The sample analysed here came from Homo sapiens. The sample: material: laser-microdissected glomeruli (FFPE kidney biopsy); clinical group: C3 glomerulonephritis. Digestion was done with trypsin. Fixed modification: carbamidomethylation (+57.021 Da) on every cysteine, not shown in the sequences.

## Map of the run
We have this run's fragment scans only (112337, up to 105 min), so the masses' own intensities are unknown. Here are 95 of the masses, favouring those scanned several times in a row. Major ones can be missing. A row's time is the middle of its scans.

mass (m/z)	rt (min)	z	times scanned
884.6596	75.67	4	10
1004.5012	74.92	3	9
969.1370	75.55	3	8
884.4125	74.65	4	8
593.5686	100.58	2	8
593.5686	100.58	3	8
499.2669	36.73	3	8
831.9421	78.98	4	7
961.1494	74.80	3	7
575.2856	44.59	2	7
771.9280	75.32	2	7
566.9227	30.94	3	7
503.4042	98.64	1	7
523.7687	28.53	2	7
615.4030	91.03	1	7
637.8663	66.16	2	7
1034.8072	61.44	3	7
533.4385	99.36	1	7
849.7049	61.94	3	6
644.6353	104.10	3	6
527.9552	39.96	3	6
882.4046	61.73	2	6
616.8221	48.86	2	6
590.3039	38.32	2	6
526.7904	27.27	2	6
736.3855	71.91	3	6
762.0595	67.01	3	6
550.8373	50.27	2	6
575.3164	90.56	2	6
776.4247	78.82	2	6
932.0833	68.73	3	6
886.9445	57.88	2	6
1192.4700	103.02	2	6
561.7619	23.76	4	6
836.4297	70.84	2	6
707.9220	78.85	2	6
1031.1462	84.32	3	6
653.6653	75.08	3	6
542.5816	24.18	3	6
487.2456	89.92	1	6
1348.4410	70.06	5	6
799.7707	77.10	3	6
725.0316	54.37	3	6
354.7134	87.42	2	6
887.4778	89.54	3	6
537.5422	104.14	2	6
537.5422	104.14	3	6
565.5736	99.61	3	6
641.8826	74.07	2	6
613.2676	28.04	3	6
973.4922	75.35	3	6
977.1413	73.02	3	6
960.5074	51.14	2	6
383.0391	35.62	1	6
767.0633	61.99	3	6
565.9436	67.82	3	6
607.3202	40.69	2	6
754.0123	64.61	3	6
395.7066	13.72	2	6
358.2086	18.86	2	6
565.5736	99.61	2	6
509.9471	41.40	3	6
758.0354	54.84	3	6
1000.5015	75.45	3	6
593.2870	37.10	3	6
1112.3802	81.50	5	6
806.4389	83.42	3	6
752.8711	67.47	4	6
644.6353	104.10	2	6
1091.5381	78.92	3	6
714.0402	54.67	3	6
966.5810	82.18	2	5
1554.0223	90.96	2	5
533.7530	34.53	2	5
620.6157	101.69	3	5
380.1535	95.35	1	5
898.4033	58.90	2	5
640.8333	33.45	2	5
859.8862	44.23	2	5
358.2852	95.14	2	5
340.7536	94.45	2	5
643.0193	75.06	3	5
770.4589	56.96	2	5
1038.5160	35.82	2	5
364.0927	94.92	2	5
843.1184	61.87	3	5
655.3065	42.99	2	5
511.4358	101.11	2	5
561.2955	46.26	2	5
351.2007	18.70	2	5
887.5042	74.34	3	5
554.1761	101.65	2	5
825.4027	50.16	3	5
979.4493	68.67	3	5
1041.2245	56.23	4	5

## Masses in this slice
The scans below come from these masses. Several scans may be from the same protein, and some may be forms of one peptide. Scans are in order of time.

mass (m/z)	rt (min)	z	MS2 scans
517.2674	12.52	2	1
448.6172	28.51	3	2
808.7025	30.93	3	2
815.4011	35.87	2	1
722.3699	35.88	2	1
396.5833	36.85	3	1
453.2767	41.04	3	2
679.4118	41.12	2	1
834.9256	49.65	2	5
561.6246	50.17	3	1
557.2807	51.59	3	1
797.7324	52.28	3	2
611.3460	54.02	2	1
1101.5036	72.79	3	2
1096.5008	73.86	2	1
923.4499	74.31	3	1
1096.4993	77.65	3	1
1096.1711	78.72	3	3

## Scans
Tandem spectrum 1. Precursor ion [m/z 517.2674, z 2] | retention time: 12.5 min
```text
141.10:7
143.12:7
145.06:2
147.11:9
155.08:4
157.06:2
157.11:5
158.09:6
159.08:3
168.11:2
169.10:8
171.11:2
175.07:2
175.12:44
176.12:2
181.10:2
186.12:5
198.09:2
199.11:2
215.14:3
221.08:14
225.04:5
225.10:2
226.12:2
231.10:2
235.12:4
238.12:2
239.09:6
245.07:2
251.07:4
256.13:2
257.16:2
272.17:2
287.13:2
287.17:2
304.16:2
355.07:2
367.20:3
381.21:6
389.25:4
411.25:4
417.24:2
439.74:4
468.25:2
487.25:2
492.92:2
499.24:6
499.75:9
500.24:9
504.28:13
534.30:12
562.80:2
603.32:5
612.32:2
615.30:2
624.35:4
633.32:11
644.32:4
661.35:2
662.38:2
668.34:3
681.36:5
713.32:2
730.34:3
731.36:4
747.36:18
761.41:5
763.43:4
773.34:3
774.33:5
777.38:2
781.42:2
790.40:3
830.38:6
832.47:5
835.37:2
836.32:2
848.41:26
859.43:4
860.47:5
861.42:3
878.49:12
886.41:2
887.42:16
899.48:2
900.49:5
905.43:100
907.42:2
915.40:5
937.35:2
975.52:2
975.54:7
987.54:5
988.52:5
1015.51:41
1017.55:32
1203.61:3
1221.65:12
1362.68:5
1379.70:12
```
Peptide call: KGTNESLER (0.99)
From: Vimentin (VIM, P08670)
Matched peaks: 157.11 = y1-H2O | 158.09 = y1-NH3 | 159.08 = int. GT | 168.11 = b2-H2O | 169.10 = b2-NH3 | 175.12 = y1 | 176.12 = y1 iso1 | 186.12 = b2 | 287.13 = y2-NH3 | 287.17 = b3 | 304.16 = y2 | 417.24 = y3 | 487.25 = y4-NH3 | 504.28 = y4 | 615.30 = y5-H2O | 633.32 = y5 | 730.34 = y6-NH3 | 747.36 = y6 | 848.41 = y7 | 887.42 = y8-H2O | 905.43 = y8

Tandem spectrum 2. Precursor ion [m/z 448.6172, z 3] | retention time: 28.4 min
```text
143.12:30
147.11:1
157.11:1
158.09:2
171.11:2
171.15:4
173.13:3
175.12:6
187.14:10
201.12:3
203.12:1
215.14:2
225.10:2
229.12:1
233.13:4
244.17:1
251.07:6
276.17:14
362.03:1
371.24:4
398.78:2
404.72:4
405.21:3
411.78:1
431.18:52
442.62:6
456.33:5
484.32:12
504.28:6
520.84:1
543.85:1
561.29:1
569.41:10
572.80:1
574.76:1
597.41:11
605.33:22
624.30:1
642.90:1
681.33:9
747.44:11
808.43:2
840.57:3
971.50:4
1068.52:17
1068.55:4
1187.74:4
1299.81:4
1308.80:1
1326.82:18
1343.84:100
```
Peptide call: RTLLIK[Methyl]TVETR (0.90)
From: Vimentin (VIM, P08670)
Matched peaks: 157.11 = y1-H2O | 158.09 = y1-NH3 | 175.12 = y1 | 276.17 = y2 | 371.24 = b3 | 405.21 = y3 | 411.78 = b7-H2O++ | 442.62 = p-H2O+++ | 456.33 = a4 | 484.32 = b4 | 504.28 = y4 | 543.85 = y9++ | 569.41 = a5 | 597.41 = b5 | 605.33 = y5 | 747.44 = y6 | 840.57 = b7 | 1187.74 = y10 | 1343.84 = p

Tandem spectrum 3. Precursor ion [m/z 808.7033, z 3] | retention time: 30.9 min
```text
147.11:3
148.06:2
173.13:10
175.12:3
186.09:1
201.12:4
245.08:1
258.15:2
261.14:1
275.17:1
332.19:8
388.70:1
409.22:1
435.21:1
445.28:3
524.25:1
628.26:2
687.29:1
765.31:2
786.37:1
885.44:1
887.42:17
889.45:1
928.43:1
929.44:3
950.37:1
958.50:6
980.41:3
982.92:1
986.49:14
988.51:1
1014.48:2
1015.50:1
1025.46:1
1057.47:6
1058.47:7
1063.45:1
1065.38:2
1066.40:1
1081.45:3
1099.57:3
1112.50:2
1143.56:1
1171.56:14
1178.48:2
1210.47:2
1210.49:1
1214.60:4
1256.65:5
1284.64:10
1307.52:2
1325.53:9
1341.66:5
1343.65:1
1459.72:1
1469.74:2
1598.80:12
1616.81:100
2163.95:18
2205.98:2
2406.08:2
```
Peptide call: TVETRDGQVIN[Deamidated]ETSQHHDDLE (0.99)
From: Vimentin (VIM, P08670)
Matched peaks: 148.06 = y1 | 173.13 = a2 | 201.12 = b2 | 261.14 = y2 | 435.21 = b8-H2O++ | 628.26 = y5 | 765.31 = y6 | 887.42 = b8 | 958.50 = a9 | 980.41 = y8 | 986.49 = b9 | 1063.45 = y9-H2O | 1081.45 = y9 | 1099.57 = b10 | 1112.50 = y19++ | 1210.49 = y10 | 1214.60 = b11 | 1307.52 = y11-H2O | 1325.53 = y11 | 1343.65 = b12 | 2163.95 = b19 | 2205.98 = y19-H2O

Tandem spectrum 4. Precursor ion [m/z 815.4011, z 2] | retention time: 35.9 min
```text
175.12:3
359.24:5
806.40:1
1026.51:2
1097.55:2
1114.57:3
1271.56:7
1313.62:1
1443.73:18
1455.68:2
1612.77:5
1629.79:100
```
Peptide call: ADLSEAANRNNDALR (0.90)
From: Vimentin (VIM, P08670)
Matched peaks: 175.12 = y1 | 359.24 = y3 | 806.40 = p-H2O++ | 1026.51 = y9-NH3 | 1097.55 = y10-NH3 | 1114.57 = y10 | 1271.56 = b12 | 1313.62 = y12-NH3 | 1443.73 = y13 | 1455.68 = b14 | 1629.79 = p

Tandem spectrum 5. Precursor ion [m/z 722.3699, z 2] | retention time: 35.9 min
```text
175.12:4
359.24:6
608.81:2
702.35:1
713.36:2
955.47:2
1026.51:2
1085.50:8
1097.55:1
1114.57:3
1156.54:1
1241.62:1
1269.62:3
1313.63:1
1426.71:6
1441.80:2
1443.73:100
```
Compared with scan 4, this peptide measures about 186.06 Da lighter. Recurring here: that scan's y1, y3 and y10. Shifted by that mass: scan 4's b12 to 1085.50 (b10 here), b14 to 1269.62 (b12 here).
Peptide call: LSEAANRNNDALR (0.90)
From: Vimentin (VIM, P08670)
Matched peaks: 175.12 = y1 | 359.24 = y3 | 702.35 = y6 | 713.36 = p-H2O++ | 955.47 = y8-NH3 | 1026.51 = y9-NH3 | 1085.50 = b10 | 1097.55 = y10-NH3 | 1114.57 = y10 | 1156.54 = b11 | 1241.62 = a12 | 1269.62 = b12 | 1313.63 = y12-NH3 | 1443.73 = p

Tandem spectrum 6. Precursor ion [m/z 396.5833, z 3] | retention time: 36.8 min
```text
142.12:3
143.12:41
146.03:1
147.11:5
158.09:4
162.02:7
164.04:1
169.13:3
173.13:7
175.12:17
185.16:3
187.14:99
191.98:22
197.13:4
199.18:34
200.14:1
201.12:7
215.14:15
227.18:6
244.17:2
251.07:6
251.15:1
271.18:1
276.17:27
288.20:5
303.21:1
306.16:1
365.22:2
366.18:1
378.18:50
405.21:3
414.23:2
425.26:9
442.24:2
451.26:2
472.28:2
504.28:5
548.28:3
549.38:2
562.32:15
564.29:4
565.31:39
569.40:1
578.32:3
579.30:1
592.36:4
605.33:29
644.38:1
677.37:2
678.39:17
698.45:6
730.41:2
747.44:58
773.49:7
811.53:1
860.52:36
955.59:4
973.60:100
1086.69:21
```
Relative to scan 2, the neutral mass is about 156.10 Da lighter. The peaks in common include that scan's y1, y2, y3, y4, y5 and y6. Shifted by that mass: that scan's b3 to 215.14 (b2 here).
Peptide call: TLLIK[Methyl]TVETR (0.90)
From: Vimentin (VIM, P08670)
Matched peaks: 158.09 = y1-NH3 | 173.13 = int. TV-CO | 175.12 = y1 | 187.14 = a2 | 197.13 = b2-H2O | 199.18 = int. LL-CO | 201.12 = int. TV | 215.14 = b2 | 227.18 = int. LL | 244.17 = int. K[Methyl]T | 276.17 = y2 | 365.22 = y6-H2O++ | 405.21 = y3 | 472.28 = int. K[Methyl]TVE | 504.28 = y4 | 605.33 = y5 | 730.41 = y6-NH3 | 747.44 = y6 | 860.52 = y7 | 955.59 = y8-H2O | 973.60 = y8 | 1086.69 = y9

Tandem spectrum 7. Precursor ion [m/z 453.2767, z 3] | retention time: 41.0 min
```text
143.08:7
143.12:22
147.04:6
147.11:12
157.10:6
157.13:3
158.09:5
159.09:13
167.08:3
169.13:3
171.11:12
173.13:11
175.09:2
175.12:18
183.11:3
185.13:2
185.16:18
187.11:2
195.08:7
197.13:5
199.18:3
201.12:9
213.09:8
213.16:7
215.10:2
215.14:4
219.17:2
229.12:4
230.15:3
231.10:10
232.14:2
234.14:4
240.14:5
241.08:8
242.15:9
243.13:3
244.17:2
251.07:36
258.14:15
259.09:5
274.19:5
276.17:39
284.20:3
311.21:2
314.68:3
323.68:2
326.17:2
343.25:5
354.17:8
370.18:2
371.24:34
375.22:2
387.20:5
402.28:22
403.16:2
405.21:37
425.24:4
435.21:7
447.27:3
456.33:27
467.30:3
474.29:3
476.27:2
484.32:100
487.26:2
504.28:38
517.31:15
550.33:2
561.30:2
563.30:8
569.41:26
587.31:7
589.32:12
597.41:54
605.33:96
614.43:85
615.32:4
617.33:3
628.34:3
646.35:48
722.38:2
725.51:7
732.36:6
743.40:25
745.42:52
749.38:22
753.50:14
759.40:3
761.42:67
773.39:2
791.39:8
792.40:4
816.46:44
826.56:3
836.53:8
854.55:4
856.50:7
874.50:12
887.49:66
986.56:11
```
Compared with scan 2, the neutral mass is about 13.98 Da heavier. Shared peaks include scan 2's b3, b4, b5, y1, y2, y3, y4 and y5. Shifted by that mass: that scan's b7 to 854.55, y6 to 761.42.
Peptide call: RTLLIK[Formyl]TVETR (0.90)
From: Vimentin (VIM, P08670)
Matched peaks: 158.09 = y1-NH3 | 173.13 = int. TV-CO | 175.12 = y1 | 183.11 = int. TV-H2O | 197.13 = int. TL-H2O | 201.12 = int. TV | 213.09 = int. ET-H2O | 215.14 = int. TL | 229.12 = int. VE | 230.15 = int. K[Formyl]T-CO | 231.10 = int. ET | 240.14 = int. K[Formyl]T-H2O | 258.14 = int. K[Formyl]T | 276.17 = y2 | 343.25 = a3 | 371.24 = b3 | 387.20 = y3-H2O | 405.21 = y3 | 447.27 = p-H2O+++ | 456.33 = a4 | 467.30 = b4-NH3 | 484.32 = b4 | 487.26 = y4-NH3 | 504.28 = y4 | 569.41 = a5 | 587.31 = y5-H2O | 597.41 = b5 | 605.33 = y5 | 725.51 = a6 | 743.40 = y6-H2O | 753.50 = b6 | 761.42 = y6 | 836.53 = b7-H2O | 854.55 = b7 | 856.50 = y7-H2O | 874.50 = y7

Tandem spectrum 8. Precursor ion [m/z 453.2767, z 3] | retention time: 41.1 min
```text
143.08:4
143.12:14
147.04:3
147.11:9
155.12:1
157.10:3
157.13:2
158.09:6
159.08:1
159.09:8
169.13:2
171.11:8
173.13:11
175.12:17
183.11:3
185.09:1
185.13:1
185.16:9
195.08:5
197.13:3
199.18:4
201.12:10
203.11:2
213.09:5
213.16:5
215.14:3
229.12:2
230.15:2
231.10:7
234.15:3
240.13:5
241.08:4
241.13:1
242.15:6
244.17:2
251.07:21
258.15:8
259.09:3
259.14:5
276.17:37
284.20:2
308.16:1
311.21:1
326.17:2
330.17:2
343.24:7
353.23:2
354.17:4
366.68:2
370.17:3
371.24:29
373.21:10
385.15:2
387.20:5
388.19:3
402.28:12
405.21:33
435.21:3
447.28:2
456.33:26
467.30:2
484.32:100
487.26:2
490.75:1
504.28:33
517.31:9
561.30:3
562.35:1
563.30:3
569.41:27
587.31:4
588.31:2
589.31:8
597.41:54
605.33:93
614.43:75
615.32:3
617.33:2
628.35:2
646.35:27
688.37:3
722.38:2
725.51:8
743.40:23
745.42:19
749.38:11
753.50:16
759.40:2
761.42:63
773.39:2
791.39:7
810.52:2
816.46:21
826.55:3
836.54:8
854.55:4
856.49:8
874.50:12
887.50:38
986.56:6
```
The same precursor as scan 7 and at about the same time. The peaks in common include that scan's b7, y1, y2, y3, y4, y5, y6 and y7.
Peptide call: RTLLIK[Formyl]TVETR (0.90)
From: Vimentin (VIM, P08670)
Matched peaks: 158.09 = y1-NH3 | 173.13 = int. TV-CO | 175.12 = y1 | 183.11 = int. TV-H2O | 197.13 = int. TL-H2O | 201.12 = int. TV | 203.11 = y3++ | 213.09 = int. ET-H2O | 215.14 = int. TL | 229.12 = int. VE | 231.10 = int. ET | 241.13 = b2-NH3 | 259.14 = y2-NH3 | 276.17 = y2 | 330.17 = int. TVE | 343.24 = a3 | 371.24 = b3 | 387.20 = y3-H2O | 388.19 = y3-NH3 | 405.21 = y3 | 456.33 = a4 | 467.30 = b4-NH3 | 484.32 = b4 | 487.26 = y4-NH3 | 504.28 = y4 | 569.41 = a5 | 587.31 = y5-H2O | 597.41 = b5 | 605.33 = y5 | 725.51 = a6 | 743.40 = y6-H2O | 753.50 = b6 | 761.42 = y6 | 826.55 = a7 | 836.54 = b7-H2O | 854.55 = b7 | 856.49 = y7-H2O | 874.50 = y7

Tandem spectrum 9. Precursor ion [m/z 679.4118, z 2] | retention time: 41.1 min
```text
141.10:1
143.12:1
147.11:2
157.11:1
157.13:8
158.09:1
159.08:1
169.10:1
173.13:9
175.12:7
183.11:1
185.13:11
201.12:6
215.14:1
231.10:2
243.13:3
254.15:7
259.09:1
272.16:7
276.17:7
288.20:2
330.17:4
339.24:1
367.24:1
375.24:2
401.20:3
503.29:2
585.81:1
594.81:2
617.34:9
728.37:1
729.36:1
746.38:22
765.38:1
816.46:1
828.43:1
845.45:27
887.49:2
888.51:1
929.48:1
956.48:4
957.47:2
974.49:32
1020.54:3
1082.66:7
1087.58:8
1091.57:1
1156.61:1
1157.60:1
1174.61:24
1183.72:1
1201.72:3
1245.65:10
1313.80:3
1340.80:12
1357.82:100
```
Peptide call: RTLLIK[Formyl]TVETR (0.40)
From: Vimentin (VIM, P08670), if the peptide is right
Matched peaks: 157.11 = y1-H2O | 158.09 = y1-NH3 | 175.12 = y1 | 276.17 = y2 | 1082.66 = b9 | 1183.72 = b10 | 1201.72 = y10 | 1357.82 = p

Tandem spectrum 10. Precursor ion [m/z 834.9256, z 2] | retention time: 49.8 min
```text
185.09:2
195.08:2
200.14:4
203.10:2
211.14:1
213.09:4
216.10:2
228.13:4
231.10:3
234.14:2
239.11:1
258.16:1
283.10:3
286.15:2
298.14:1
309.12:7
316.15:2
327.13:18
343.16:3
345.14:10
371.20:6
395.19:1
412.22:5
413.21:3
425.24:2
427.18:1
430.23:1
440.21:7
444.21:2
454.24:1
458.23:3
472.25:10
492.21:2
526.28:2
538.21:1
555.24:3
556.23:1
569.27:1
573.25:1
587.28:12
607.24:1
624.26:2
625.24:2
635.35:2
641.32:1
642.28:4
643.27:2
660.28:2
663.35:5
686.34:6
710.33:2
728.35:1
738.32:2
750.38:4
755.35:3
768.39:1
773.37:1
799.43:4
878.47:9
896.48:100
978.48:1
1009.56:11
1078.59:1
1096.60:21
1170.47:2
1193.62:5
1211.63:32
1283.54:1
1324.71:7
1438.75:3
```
Peptide call: ETNLDSLPLVDTHSK (0.99)
From: Vimentin (VIM, P08670)
Matched peaks: 200.14 = int. NL-CO | 203.10 = a2 | 211.14 = int. LP | 213.09 = b2-H2O | 216.10 = int. TN | 228.13 = int. NL | 231.10 = b2 | 234.14 = y2 | 239.11 = int. TH | 298.14 = int. LDS-H2O | 316.15 = int. LDS | 327.13 = b3-H2O | 343.16 = int. NLD | 345.14 = b3 | 371.20 = y3 | 425.24 = int. PLVD | 430.23 = a4 | 440.21 = b4-H2O | 444.21 = int. TNLD | 454.24 = y4-H2O | 458.23 = b4 | 472.25 = y4 | 526.28 = int. PLVDT | 555.24 = b5-H2O | 556.23 = b5-NH3 | 569.27 = y5-H2O | 573.25 = b5 | 587.28 = y5 | 642.28 = b6-H2O | 660.28 = b6 | 663.35 = int. PLVDTH | 686.34 = y6 | 755.35 = b7-H2O | 773.37 = b7 | 799.43 = y7 | 878.47 = y8-H2O | 896.48 = y8 | 1009.56 = y9 | 1078.59 = y10-H2O | 1096.60 = y10 | 1193.62 = y11-H2O | 1211.63 = y11 | 1324.71 = y12 | 1438.75 = y13

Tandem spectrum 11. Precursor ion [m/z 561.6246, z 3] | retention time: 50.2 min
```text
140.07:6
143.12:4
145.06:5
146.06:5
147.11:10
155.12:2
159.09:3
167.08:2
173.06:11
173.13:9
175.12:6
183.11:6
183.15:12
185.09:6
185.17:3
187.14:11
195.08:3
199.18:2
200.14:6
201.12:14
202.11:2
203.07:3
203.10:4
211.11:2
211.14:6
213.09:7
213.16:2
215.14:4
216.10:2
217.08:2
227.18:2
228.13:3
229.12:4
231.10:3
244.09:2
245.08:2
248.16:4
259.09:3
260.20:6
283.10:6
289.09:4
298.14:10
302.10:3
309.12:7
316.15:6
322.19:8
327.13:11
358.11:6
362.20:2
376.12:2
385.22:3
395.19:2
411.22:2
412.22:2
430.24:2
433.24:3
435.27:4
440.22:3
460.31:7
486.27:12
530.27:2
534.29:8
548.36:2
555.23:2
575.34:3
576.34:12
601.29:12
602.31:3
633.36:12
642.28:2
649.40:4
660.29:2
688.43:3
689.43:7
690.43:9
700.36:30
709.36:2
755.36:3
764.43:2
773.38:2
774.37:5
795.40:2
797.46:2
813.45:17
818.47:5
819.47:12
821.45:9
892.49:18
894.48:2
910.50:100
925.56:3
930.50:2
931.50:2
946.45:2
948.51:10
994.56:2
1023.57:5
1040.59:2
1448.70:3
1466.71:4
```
Peptide call: unassigned

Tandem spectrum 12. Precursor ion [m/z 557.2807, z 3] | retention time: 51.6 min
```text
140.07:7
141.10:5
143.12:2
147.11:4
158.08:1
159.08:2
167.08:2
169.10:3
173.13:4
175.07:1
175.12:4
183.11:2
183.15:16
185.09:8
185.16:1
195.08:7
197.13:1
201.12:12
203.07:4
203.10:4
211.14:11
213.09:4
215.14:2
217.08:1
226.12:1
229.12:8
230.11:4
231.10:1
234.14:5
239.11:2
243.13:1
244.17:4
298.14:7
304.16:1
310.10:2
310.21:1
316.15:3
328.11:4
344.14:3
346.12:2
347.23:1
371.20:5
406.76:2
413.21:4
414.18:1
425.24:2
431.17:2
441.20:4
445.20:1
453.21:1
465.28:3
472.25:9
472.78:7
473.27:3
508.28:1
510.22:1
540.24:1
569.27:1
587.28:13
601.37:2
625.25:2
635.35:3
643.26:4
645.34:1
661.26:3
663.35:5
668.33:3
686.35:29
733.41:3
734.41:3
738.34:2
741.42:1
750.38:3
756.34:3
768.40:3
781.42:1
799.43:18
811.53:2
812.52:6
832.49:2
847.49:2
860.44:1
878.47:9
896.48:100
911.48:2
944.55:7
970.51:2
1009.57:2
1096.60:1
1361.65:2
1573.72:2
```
Compared with scan 10, the neutral mass is about 0.98 Da heavier. The peaks in common include that scan's y3, y4, y5, y6, y7, y8, y9 and y10. Shifted by that mass: that scan's b3 to 346.12.
Peptide call: ETN[Deamidated]LDSLPLVDTHSK (0.98)
From: Vimentin (VIM, P08670)
Matched peaks: 147.11 = y1 | 173.13 = int. SL-CO | 175.07 = int. DS-CO | 183.11 = int. SL-H2O | 183.15 = int. LP-CO | 201.12 = int. SL | 203.07 = int. DS | 203.10 = a2 | 211.14 = int. LP | 213.09 = b2-H2O | 217.08 = int. TN[Deamidated] | 229.12 = int. N[Deamidated]L | 231.10 = b2 | 234.14 = y2 | 239.11 = int. TH | 298.14 = int. LDS-H2O | 310.21 = int. PLV | 316.15 = int. LDS | 328.11 = b3-H2O | 346.12 = b3 | 371.20 = y3 | 441.20 = b4-H2O | 445.20 = int. TN[Deamidated]LD | 453.21 = int. VDTH | 472.25 = y4 | 569.27 = y5-H2O | 587.28 = y5 | 643.26 = b6-H2O | 663.35 = int. PLVDTH | 668.33 = y6-H2O | 686.35 = y6 | 756.34 = b7-H2O | 781.42 = y7-H2O | 799.43 = y7 | 878.47 = y8-H2O | 896.48 = y8 | 1009.57 = y9 | 1096.60 = y10

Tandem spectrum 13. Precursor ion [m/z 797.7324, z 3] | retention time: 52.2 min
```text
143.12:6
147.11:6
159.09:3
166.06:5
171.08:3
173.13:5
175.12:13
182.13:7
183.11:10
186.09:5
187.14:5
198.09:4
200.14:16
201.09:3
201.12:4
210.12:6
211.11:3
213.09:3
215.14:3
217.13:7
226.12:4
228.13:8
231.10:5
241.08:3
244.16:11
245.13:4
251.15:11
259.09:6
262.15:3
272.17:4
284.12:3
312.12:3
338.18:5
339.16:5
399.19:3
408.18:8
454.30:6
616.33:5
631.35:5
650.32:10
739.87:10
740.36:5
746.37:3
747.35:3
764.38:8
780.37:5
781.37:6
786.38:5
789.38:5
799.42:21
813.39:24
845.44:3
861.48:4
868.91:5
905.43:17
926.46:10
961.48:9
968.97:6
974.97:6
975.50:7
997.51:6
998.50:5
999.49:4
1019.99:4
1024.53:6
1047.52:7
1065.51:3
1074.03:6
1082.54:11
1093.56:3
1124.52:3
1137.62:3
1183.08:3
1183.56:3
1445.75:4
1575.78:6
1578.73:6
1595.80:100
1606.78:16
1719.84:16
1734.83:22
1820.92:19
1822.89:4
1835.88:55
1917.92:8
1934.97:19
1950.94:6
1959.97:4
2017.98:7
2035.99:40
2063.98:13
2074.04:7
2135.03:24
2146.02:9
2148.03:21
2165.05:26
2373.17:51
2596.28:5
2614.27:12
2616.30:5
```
Compared with scan 1, this peptide measures about 1357.66 Da heavier. Shared peaks include scan 1's y1, y6 and y8.
Peptide call: QVQSLTCEVDALK[Methyl]GTNESLER (0.90)
From: Vimentin (VIM, P08670)
Matched peaks: 175.12 = y1 | 200.14 = a2 | 210.12 = b2-H2O | 211.11 = b2-NH3 | 228.13 = b2 | 338.18 = b3-H2O | 339.16 = b3-NH3 | 616.33 = y11++ | 747.35 = y6 | 905.43 = y8 | 1047.52 = y9 | 1074.03 = y19-NH3++ | 1082.54 = y19++ | 1445.75 = y13 | 1734.83 = y15 | 1835.88 = y16 | 2017.98 = y18-H2O | 2035.99 = y18 | 2146.02 = y19-H2O

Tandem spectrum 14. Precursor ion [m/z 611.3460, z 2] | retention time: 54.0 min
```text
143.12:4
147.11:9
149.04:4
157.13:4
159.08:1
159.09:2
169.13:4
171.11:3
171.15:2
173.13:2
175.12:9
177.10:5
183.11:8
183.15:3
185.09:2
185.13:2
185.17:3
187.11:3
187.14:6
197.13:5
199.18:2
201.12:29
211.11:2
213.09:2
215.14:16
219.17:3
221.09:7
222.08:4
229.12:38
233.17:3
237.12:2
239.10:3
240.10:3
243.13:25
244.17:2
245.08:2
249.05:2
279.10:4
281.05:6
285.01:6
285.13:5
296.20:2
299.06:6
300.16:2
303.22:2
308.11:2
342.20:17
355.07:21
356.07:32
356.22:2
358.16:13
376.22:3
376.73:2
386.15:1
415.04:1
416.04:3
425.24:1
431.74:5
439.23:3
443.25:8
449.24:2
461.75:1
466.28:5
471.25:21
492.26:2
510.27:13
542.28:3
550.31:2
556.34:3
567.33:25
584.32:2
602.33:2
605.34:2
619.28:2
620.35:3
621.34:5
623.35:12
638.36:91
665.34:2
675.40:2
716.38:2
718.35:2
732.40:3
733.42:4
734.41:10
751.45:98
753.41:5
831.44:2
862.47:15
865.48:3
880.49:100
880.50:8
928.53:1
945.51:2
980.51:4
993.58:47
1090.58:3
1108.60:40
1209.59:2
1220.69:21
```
Peptide call: LDIEIATYRK (0.99)
From: Vimentin (VIM, P08670) (or a close relative)
Matched peaks: 147.11 = y1 | 157.13 = int. IA-CO | 185.13 = int. IA | 201.12 = a2 | 211.11 = b2-H2O | 215.14 = int. IE-CO | 229.12 = b2 | 243.13 = int. IE | 303.22 = y2 | 342.20 = b3 | 356.22 = int. IEI | 358.16 = int. DIE | 376.22 = y6++ | 431.74 = y7-H2O++ | 443.25 = a4 | 466.28 = y3 | 471.25 = b4 | 492.26 = int. ATYR | 556.34 = a5 | 567.33 = y4 | 584.32 = b5 | 602.33 = p-H2O++ | 620.35 = y5-H2O | 621.34 = y5-NH3 | 638.36 = y5 | 751.45 = y6 | 862.47 = y7-H2O | 880.49 = y7 | 993.58 = y8 | 1090.58 = y9-H2O | 1108.60 = y9

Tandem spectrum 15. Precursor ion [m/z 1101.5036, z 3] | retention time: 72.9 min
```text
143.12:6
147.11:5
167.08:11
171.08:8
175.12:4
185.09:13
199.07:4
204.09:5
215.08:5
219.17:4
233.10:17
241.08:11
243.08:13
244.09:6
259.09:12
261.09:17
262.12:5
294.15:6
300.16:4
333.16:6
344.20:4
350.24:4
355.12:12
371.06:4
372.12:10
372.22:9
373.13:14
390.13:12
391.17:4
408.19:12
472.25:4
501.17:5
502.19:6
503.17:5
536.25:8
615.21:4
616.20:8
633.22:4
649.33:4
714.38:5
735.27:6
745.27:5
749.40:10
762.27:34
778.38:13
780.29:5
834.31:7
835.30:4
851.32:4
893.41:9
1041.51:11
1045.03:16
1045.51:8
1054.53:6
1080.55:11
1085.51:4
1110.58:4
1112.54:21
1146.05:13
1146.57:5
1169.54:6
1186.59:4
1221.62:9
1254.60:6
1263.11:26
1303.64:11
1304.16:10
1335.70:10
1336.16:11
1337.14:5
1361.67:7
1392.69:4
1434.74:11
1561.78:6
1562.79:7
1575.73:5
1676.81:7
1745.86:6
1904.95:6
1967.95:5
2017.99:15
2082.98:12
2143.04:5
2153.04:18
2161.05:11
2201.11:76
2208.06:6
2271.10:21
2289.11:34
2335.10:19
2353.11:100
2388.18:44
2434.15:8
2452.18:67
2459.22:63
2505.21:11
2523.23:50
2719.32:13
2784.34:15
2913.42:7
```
Peptide call: EMEENFAVEAANYQDTIGRLQDEIQNM[Oxidation]K (0.99)
From: Vimentin (VIM, P08670)
Matched peaks: 147.11 = y1 | 233.10 = a2 | 241.08 = int. EE-H2O | 243.08 = b2-H2O | 244.09 = int. EN | 259.09 = int. EE | 261.09 = b2 | 262.12 = int. NF | 294.15 = y2 | 300.16 = int. AVE | 333.16 = int. NFA | 344.20 = y3-CH4SO | 355.12 = int. EEN-H2O | 372.12 = b3-H2O | 373.13 = int. EEN | 390.13 = b3 | 391.17 = y3-NH3 | 408.19 = y3 | 472.25 = y4-CH4SO | 501.17 = b4-H2O | 536.25 = y4 | 615.21 = b5-H2O | 616.20 = b5-NH3 | 633.22 = b5 | 649.33 = y5 | 714.38 = y6-CH4SO | 762.27 = b6-H2O | 778.38 = y6 | 780.29 = b6 | 834.31 = b7-NH3 | 851.32 = b7 | 893.41 = y7 | 1041.51 = y17++ | 1080.55 = y19-CH4SO++ | 1112.54 = y19++ | 1676.81 = y14 | 1967.95 = y16 | 2017.99 = y17-CH4SO | 2153.04 = y18 | 2289.11 = y20-CH4SO | 2335.10 = y20-H2O | 2353.11 = y20 | 2388.18 = y21-CH4SO | 2434.15 = y21-H2O | 2452.18 = y21 | 2459.22 = y22-CH4SO | 2505.21 = y22-H2O | 2523.23 = y22 | 2784.34 = y24 | 2913.42 = y25

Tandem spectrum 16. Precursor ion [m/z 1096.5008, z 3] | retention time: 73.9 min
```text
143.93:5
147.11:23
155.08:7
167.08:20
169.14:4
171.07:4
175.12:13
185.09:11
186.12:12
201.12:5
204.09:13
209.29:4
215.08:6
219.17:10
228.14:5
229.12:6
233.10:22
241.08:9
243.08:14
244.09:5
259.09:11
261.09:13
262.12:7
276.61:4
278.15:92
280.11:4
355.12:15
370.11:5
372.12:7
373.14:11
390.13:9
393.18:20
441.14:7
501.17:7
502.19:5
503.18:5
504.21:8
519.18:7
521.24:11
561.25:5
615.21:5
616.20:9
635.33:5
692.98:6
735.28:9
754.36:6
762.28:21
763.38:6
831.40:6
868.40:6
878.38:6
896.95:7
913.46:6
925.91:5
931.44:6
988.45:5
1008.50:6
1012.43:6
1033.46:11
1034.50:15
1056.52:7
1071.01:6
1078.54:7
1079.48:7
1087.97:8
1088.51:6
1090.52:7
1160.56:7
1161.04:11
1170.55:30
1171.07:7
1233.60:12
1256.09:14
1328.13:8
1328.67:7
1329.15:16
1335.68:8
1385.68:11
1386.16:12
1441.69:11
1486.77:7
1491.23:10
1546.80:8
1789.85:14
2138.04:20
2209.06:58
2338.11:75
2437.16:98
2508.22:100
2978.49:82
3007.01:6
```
Relative to scan 15, the neutral mass is about 15.01 Da lighter. The peaks in common include scan 15's b2, b3 and y1. Shifted by that mass: scan 15's y3 to 393.18, y4 to 521.24, y18 to 2138.04, y20 to 2338.11, y21 to 2437.16.
Peptide call: EMEENFAVEAANYQDTIGRLQDEIQN[Deamidated]MK (0.99)
From: Vimentin (VIM, P08670)
Matched peaks: 147.11 = y1 | 201.12 = int. VE-CO | 229.12 = int. VE | 233.10 = a2 | 241.08 = int. EE-H2O | 243.08 = b2-H2O | 244.09 = int. EN | 259.09 = int. EE | 261.09 = b2 | 262.12 = int. NF | 278.15 = y2 | 355.12 = int. EEN-H2O | 372.12 = b3-H2O | 373.14 = int. EEN | 390.13 = b3 | 393.18 = y3 | 501.17 = b4-H2O | 504.21 = y4-NH3 | 519.18 = b4 | 521.24 = y4 | 615.21 = b5-H2O | 762.28 = b6-H2O | 831.40 = y14++ | 878.38 = y7 | 988.45 = y8-H2O | 1160.56 = y20-H2O++ | 1161.04 = y20-NH3++ | 1328.13 = y23++ | 1546.80 = y13 | 1789.85 = y15 | 2138.04 = y18 | 2209.06 = y19 | 2338.11 = y20 | 2437.16 = y21 | 2508.22 = y22

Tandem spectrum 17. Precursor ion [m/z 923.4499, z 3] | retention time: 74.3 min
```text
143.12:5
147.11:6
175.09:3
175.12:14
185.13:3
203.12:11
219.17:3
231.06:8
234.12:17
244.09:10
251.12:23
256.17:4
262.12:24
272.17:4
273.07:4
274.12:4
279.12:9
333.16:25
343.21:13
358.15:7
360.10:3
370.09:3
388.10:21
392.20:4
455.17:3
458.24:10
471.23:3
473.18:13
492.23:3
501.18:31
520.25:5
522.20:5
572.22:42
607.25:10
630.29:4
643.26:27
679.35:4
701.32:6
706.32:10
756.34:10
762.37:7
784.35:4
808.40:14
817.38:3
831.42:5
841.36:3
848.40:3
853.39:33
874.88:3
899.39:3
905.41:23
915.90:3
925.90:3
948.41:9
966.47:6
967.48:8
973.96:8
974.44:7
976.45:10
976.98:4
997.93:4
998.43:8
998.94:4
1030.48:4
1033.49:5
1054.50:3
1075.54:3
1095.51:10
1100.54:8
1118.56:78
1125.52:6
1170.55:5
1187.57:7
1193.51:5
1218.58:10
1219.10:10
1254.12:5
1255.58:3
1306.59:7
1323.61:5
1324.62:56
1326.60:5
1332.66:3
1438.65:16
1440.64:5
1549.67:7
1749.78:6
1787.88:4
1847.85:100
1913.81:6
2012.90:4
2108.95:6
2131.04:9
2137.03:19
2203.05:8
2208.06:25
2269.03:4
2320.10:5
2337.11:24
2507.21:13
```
Peptide call: NFAVEAANYQDTIGRLQDEIQNMK (0.99)
From: Vimentin (VIM, P08670)
Matched peaks: 147.11 = y1 | 234.12 = a2 | 262.12 = b2 | 333.16 = b3 | 392.20 = y3 | 520.25 = y4 | 762.37 = y6 | 817.38 = b8 | 967.48 = y16-H2O++ | 1033.49 = y17++ | 1100.54 = y9-H2O | 1118.56 = y9 | 1218.58 = y21++ | 1254.12 = y22++ | 1306.59 = b12-H2O | 2137.03 = y18 | 2208.06 = y19 | 2320.10 = y20-NH3 | 2337.11 = y20 | 2507.21 = y22

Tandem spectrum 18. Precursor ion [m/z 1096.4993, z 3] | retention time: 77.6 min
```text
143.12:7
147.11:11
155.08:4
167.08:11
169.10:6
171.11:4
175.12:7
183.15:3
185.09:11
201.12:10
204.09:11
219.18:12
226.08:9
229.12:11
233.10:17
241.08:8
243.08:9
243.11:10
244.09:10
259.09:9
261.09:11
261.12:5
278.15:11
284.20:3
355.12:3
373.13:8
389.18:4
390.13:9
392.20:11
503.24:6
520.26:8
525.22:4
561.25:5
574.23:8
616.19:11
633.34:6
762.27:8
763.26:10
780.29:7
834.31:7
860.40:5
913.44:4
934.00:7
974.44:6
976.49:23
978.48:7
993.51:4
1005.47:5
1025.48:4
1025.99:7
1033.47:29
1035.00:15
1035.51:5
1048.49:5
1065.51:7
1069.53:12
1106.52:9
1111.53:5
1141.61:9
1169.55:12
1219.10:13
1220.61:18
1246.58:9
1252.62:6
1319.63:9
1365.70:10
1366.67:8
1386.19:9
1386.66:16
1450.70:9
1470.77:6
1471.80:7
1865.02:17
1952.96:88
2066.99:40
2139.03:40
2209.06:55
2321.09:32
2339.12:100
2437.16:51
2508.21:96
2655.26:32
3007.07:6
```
Same precursor as scan 16, but 4 min later. A modification may sit on another residue here, which would move the fragments between the two sites. Recurring here: that scan's b2, b3, y1, y2, y19, y21 and y22.
Peptide call: EMEENFAVEAAN[Deamidated]YQDTIGRLQDEIQNMK (0.95)
From: Vimentin (VIM, P08670)
Matched peaks: 143.12 = int. AV-CO | 147.11 = y1 | 171.11 = int. AV | 201.12 = int. VE-CO | 226.08 = int. EN-H2O | 229.12 = int. VE | 233.10 = a2 | 241.08 = int. EE-H2O | 243.08 = b2-H2O | 243.11 = int. QN | 244.09 = int. EN | 259.09 = int. EE | 261.09 = b2 | 261.12 = y2-NH3 | 278.15 = y2 | 390.13 = b3 | 392.20 = y3 | 503.24 = y8++ | 520.26 = y4 | 616.19 = b5-NH3 | 633.34 = y5 | 762.27 = b6-H2O | 763.26 = b6-NH3 | 780.29 = b6 | 834.31 = b7-NH3 | 860.40 = y7-NH3 | 976.49 = y16++ | 1005.47 = y8 | 1025.48 = y17-NH3++ | 1069.53 = y18++ | 1169.55 = y20++ | 1219.10 = y21++ | 1319.63 = y23-NH3++ | 2066.99 = y17 | 2209.06 = y19 | 2321.09 = y20-NH3 | 2437.16 = y21 | 2508.21 = y22 | 2655.26 = y23

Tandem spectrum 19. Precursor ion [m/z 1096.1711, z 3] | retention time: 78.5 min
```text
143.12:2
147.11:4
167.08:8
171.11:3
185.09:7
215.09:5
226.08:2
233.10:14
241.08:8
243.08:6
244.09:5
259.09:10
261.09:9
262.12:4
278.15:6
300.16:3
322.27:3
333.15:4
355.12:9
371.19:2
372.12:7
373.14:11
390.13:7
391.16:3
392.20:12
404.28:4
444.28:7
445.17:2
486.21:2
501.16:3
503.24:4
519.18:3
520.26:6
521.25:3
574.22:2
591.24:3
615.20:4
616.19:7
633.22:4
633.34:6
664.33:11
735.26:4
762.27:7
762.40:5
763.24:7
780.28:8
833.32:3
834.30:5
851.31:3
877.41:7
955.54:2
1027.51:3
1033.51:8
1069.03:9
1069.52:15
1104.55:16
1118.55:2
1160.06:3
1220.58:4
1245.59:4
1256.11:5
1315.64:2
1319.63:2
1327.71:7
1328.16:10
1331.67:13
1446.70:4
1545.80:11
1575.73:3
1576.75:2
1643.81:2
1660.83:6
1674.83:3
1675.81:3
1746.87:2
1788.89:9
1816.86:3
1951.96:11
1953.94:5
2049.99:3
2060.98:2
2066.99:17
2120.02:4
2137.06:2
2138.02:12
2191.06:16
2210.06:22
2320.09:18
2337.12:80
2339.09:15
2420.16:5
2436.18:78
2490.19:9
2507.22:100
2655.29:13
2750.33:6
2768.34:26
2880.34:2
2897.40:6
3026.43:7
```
Relative to scan 18, this peptide measures about 0.98 Da lighter. Recurring here: scan 18's b3, b6, y1, y2, y3, y4, y5 and y8++. Moved by the same mass, divided by the ion's charge: that scan's y18++ to 1069.03, y21 to 2436.18, y22 to 2507.22.
Peptide call: EMEENFAVEAANYQDTIGRLQDEIQNMK (0.99)
From: Vimentin (VIM, P08670)
Matched peaks: 143.12 = int. AV-CO | 147.11 = y1 | 171.11 = int. AV | 226.08 = int. EN-H2O | 233.10 = a2 | 241.08 = int. EE-H2O | 243.08 = b2-H2O | 244.09 = int. EN | 259.09 = int. EE | 261.09 = b2 | 262.12 = int. NF | 278.15 = y2 | 300.16 = int. AVE | 333.15 = int. NFA | 371.19 = int. EIQ | 372.12 = b3-H2O | 373.14 = int. EEN | 390.13 = b3 | 392.20 = y3 | 501.16 = b4-H2O | 503.24 = y8++ | 519.18 = b4 | 520.26 = y4 | 615.20 = b5-H2O | 616.19 = b5-NH3 | 633.22 = b5 | 633.34 = y5 | 762.27 = b6-H2O | 780.28 = b6 | 833.32 = b7-H2O | 834.30 = b7-NH3 | 851.31 = b7 | 877.41 = y7 | 1033.51 = y17++ | 1069.03 = y18++ | 1069.52 = y18++ iso1 | 1104.55 = y19++ | 1118.55 = y9 | 1160.06 = y20-H2O++ | 1245.59 = y22-NH3++ | 1331.67 = y11 | 1545.80 = y13 | 1643.81 = y14-NH3 | 1660.83 = y14 | 1788.89 = y15 | 1951.96 = y16 | 2120.02 = y18-NH3 | 2137.06 = y18 | 2191.06 = y19-NH3 | 2320.09 = y20-NH3 | 2337.12 = y20 | 2436.18 = y21 | 2490.19 = y22-NH3 | 2507.22 = y22 | 2750.33 = y24-H2O | 2768.34 = y24 | 2880.34 = y25-NH3 | 2897.40 = y25 | 3026.43 = y26

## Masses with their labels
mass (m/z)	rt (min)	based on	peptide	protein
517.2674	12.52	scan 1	KGTNESLER	VIM
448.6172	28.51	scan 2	RTLLIK[Methyl]TVETR	VIM
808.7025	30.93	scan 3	TVETRDGQVIN[Deamidated]ETSQHHDDLE	VIM
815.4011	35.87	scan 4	ADLSEAANRNNDALR	VIM
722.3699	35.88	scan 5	LSEAANRNNDALR	VIM
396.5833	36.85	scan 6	TLLIK[Methyl]TVETR	VIM
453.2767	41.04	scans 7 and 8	RTLLIK[Formyl]TVETR	VIM
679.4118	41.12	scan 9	RTLLIK[Formyl]TVETR (only a guess)	VIM, if the peptide is right
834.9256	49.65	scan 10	ETNLDSLPLVDTHSK	VIM
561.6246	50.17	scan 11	unassigned	-
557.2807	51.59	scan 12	ETN[Deamidated]LDSLPLVDTHSK	VIM
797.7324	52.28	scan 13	QVQSLTCEVDALK[Methyl]GTNESLER	VIM
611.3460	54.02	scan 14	LDIEIATYRK	VIM (or a close relative)
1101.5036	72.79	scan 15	EMEENFAVEAANYQDTIGRLQDEIQNM[Oxidation]K	VIM
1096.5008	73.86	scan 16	EMEENFAVEAANYQDTIGRLQDEIQN[Deamidated]MK	VIM
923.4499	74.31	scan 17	NFAVEAANYQDTIGRLQDEIQNMK	VIM
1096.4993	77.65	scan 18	EMEENFAVEAAN[Deamidated]YQDTIGRLQDEIQNMK	VIM
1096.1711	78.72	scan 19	EMEENFAVEAANYQDTIGRLQDEIQNMK	VIM

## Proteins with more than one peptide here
- Scans 1, 2, 3, 4, 5, 6, 7, 8, 10, 12, 13, 14, 15, 16, 17, 18 and 19: 11 peptides of Vimentin (VIM, P08670). These scans cover residues 296-310, 322-342, 346-373, 393-402 and 425-466 of its 466 residues. 1 of the peptides could also come from a close relative. Scan 9 may belong here too.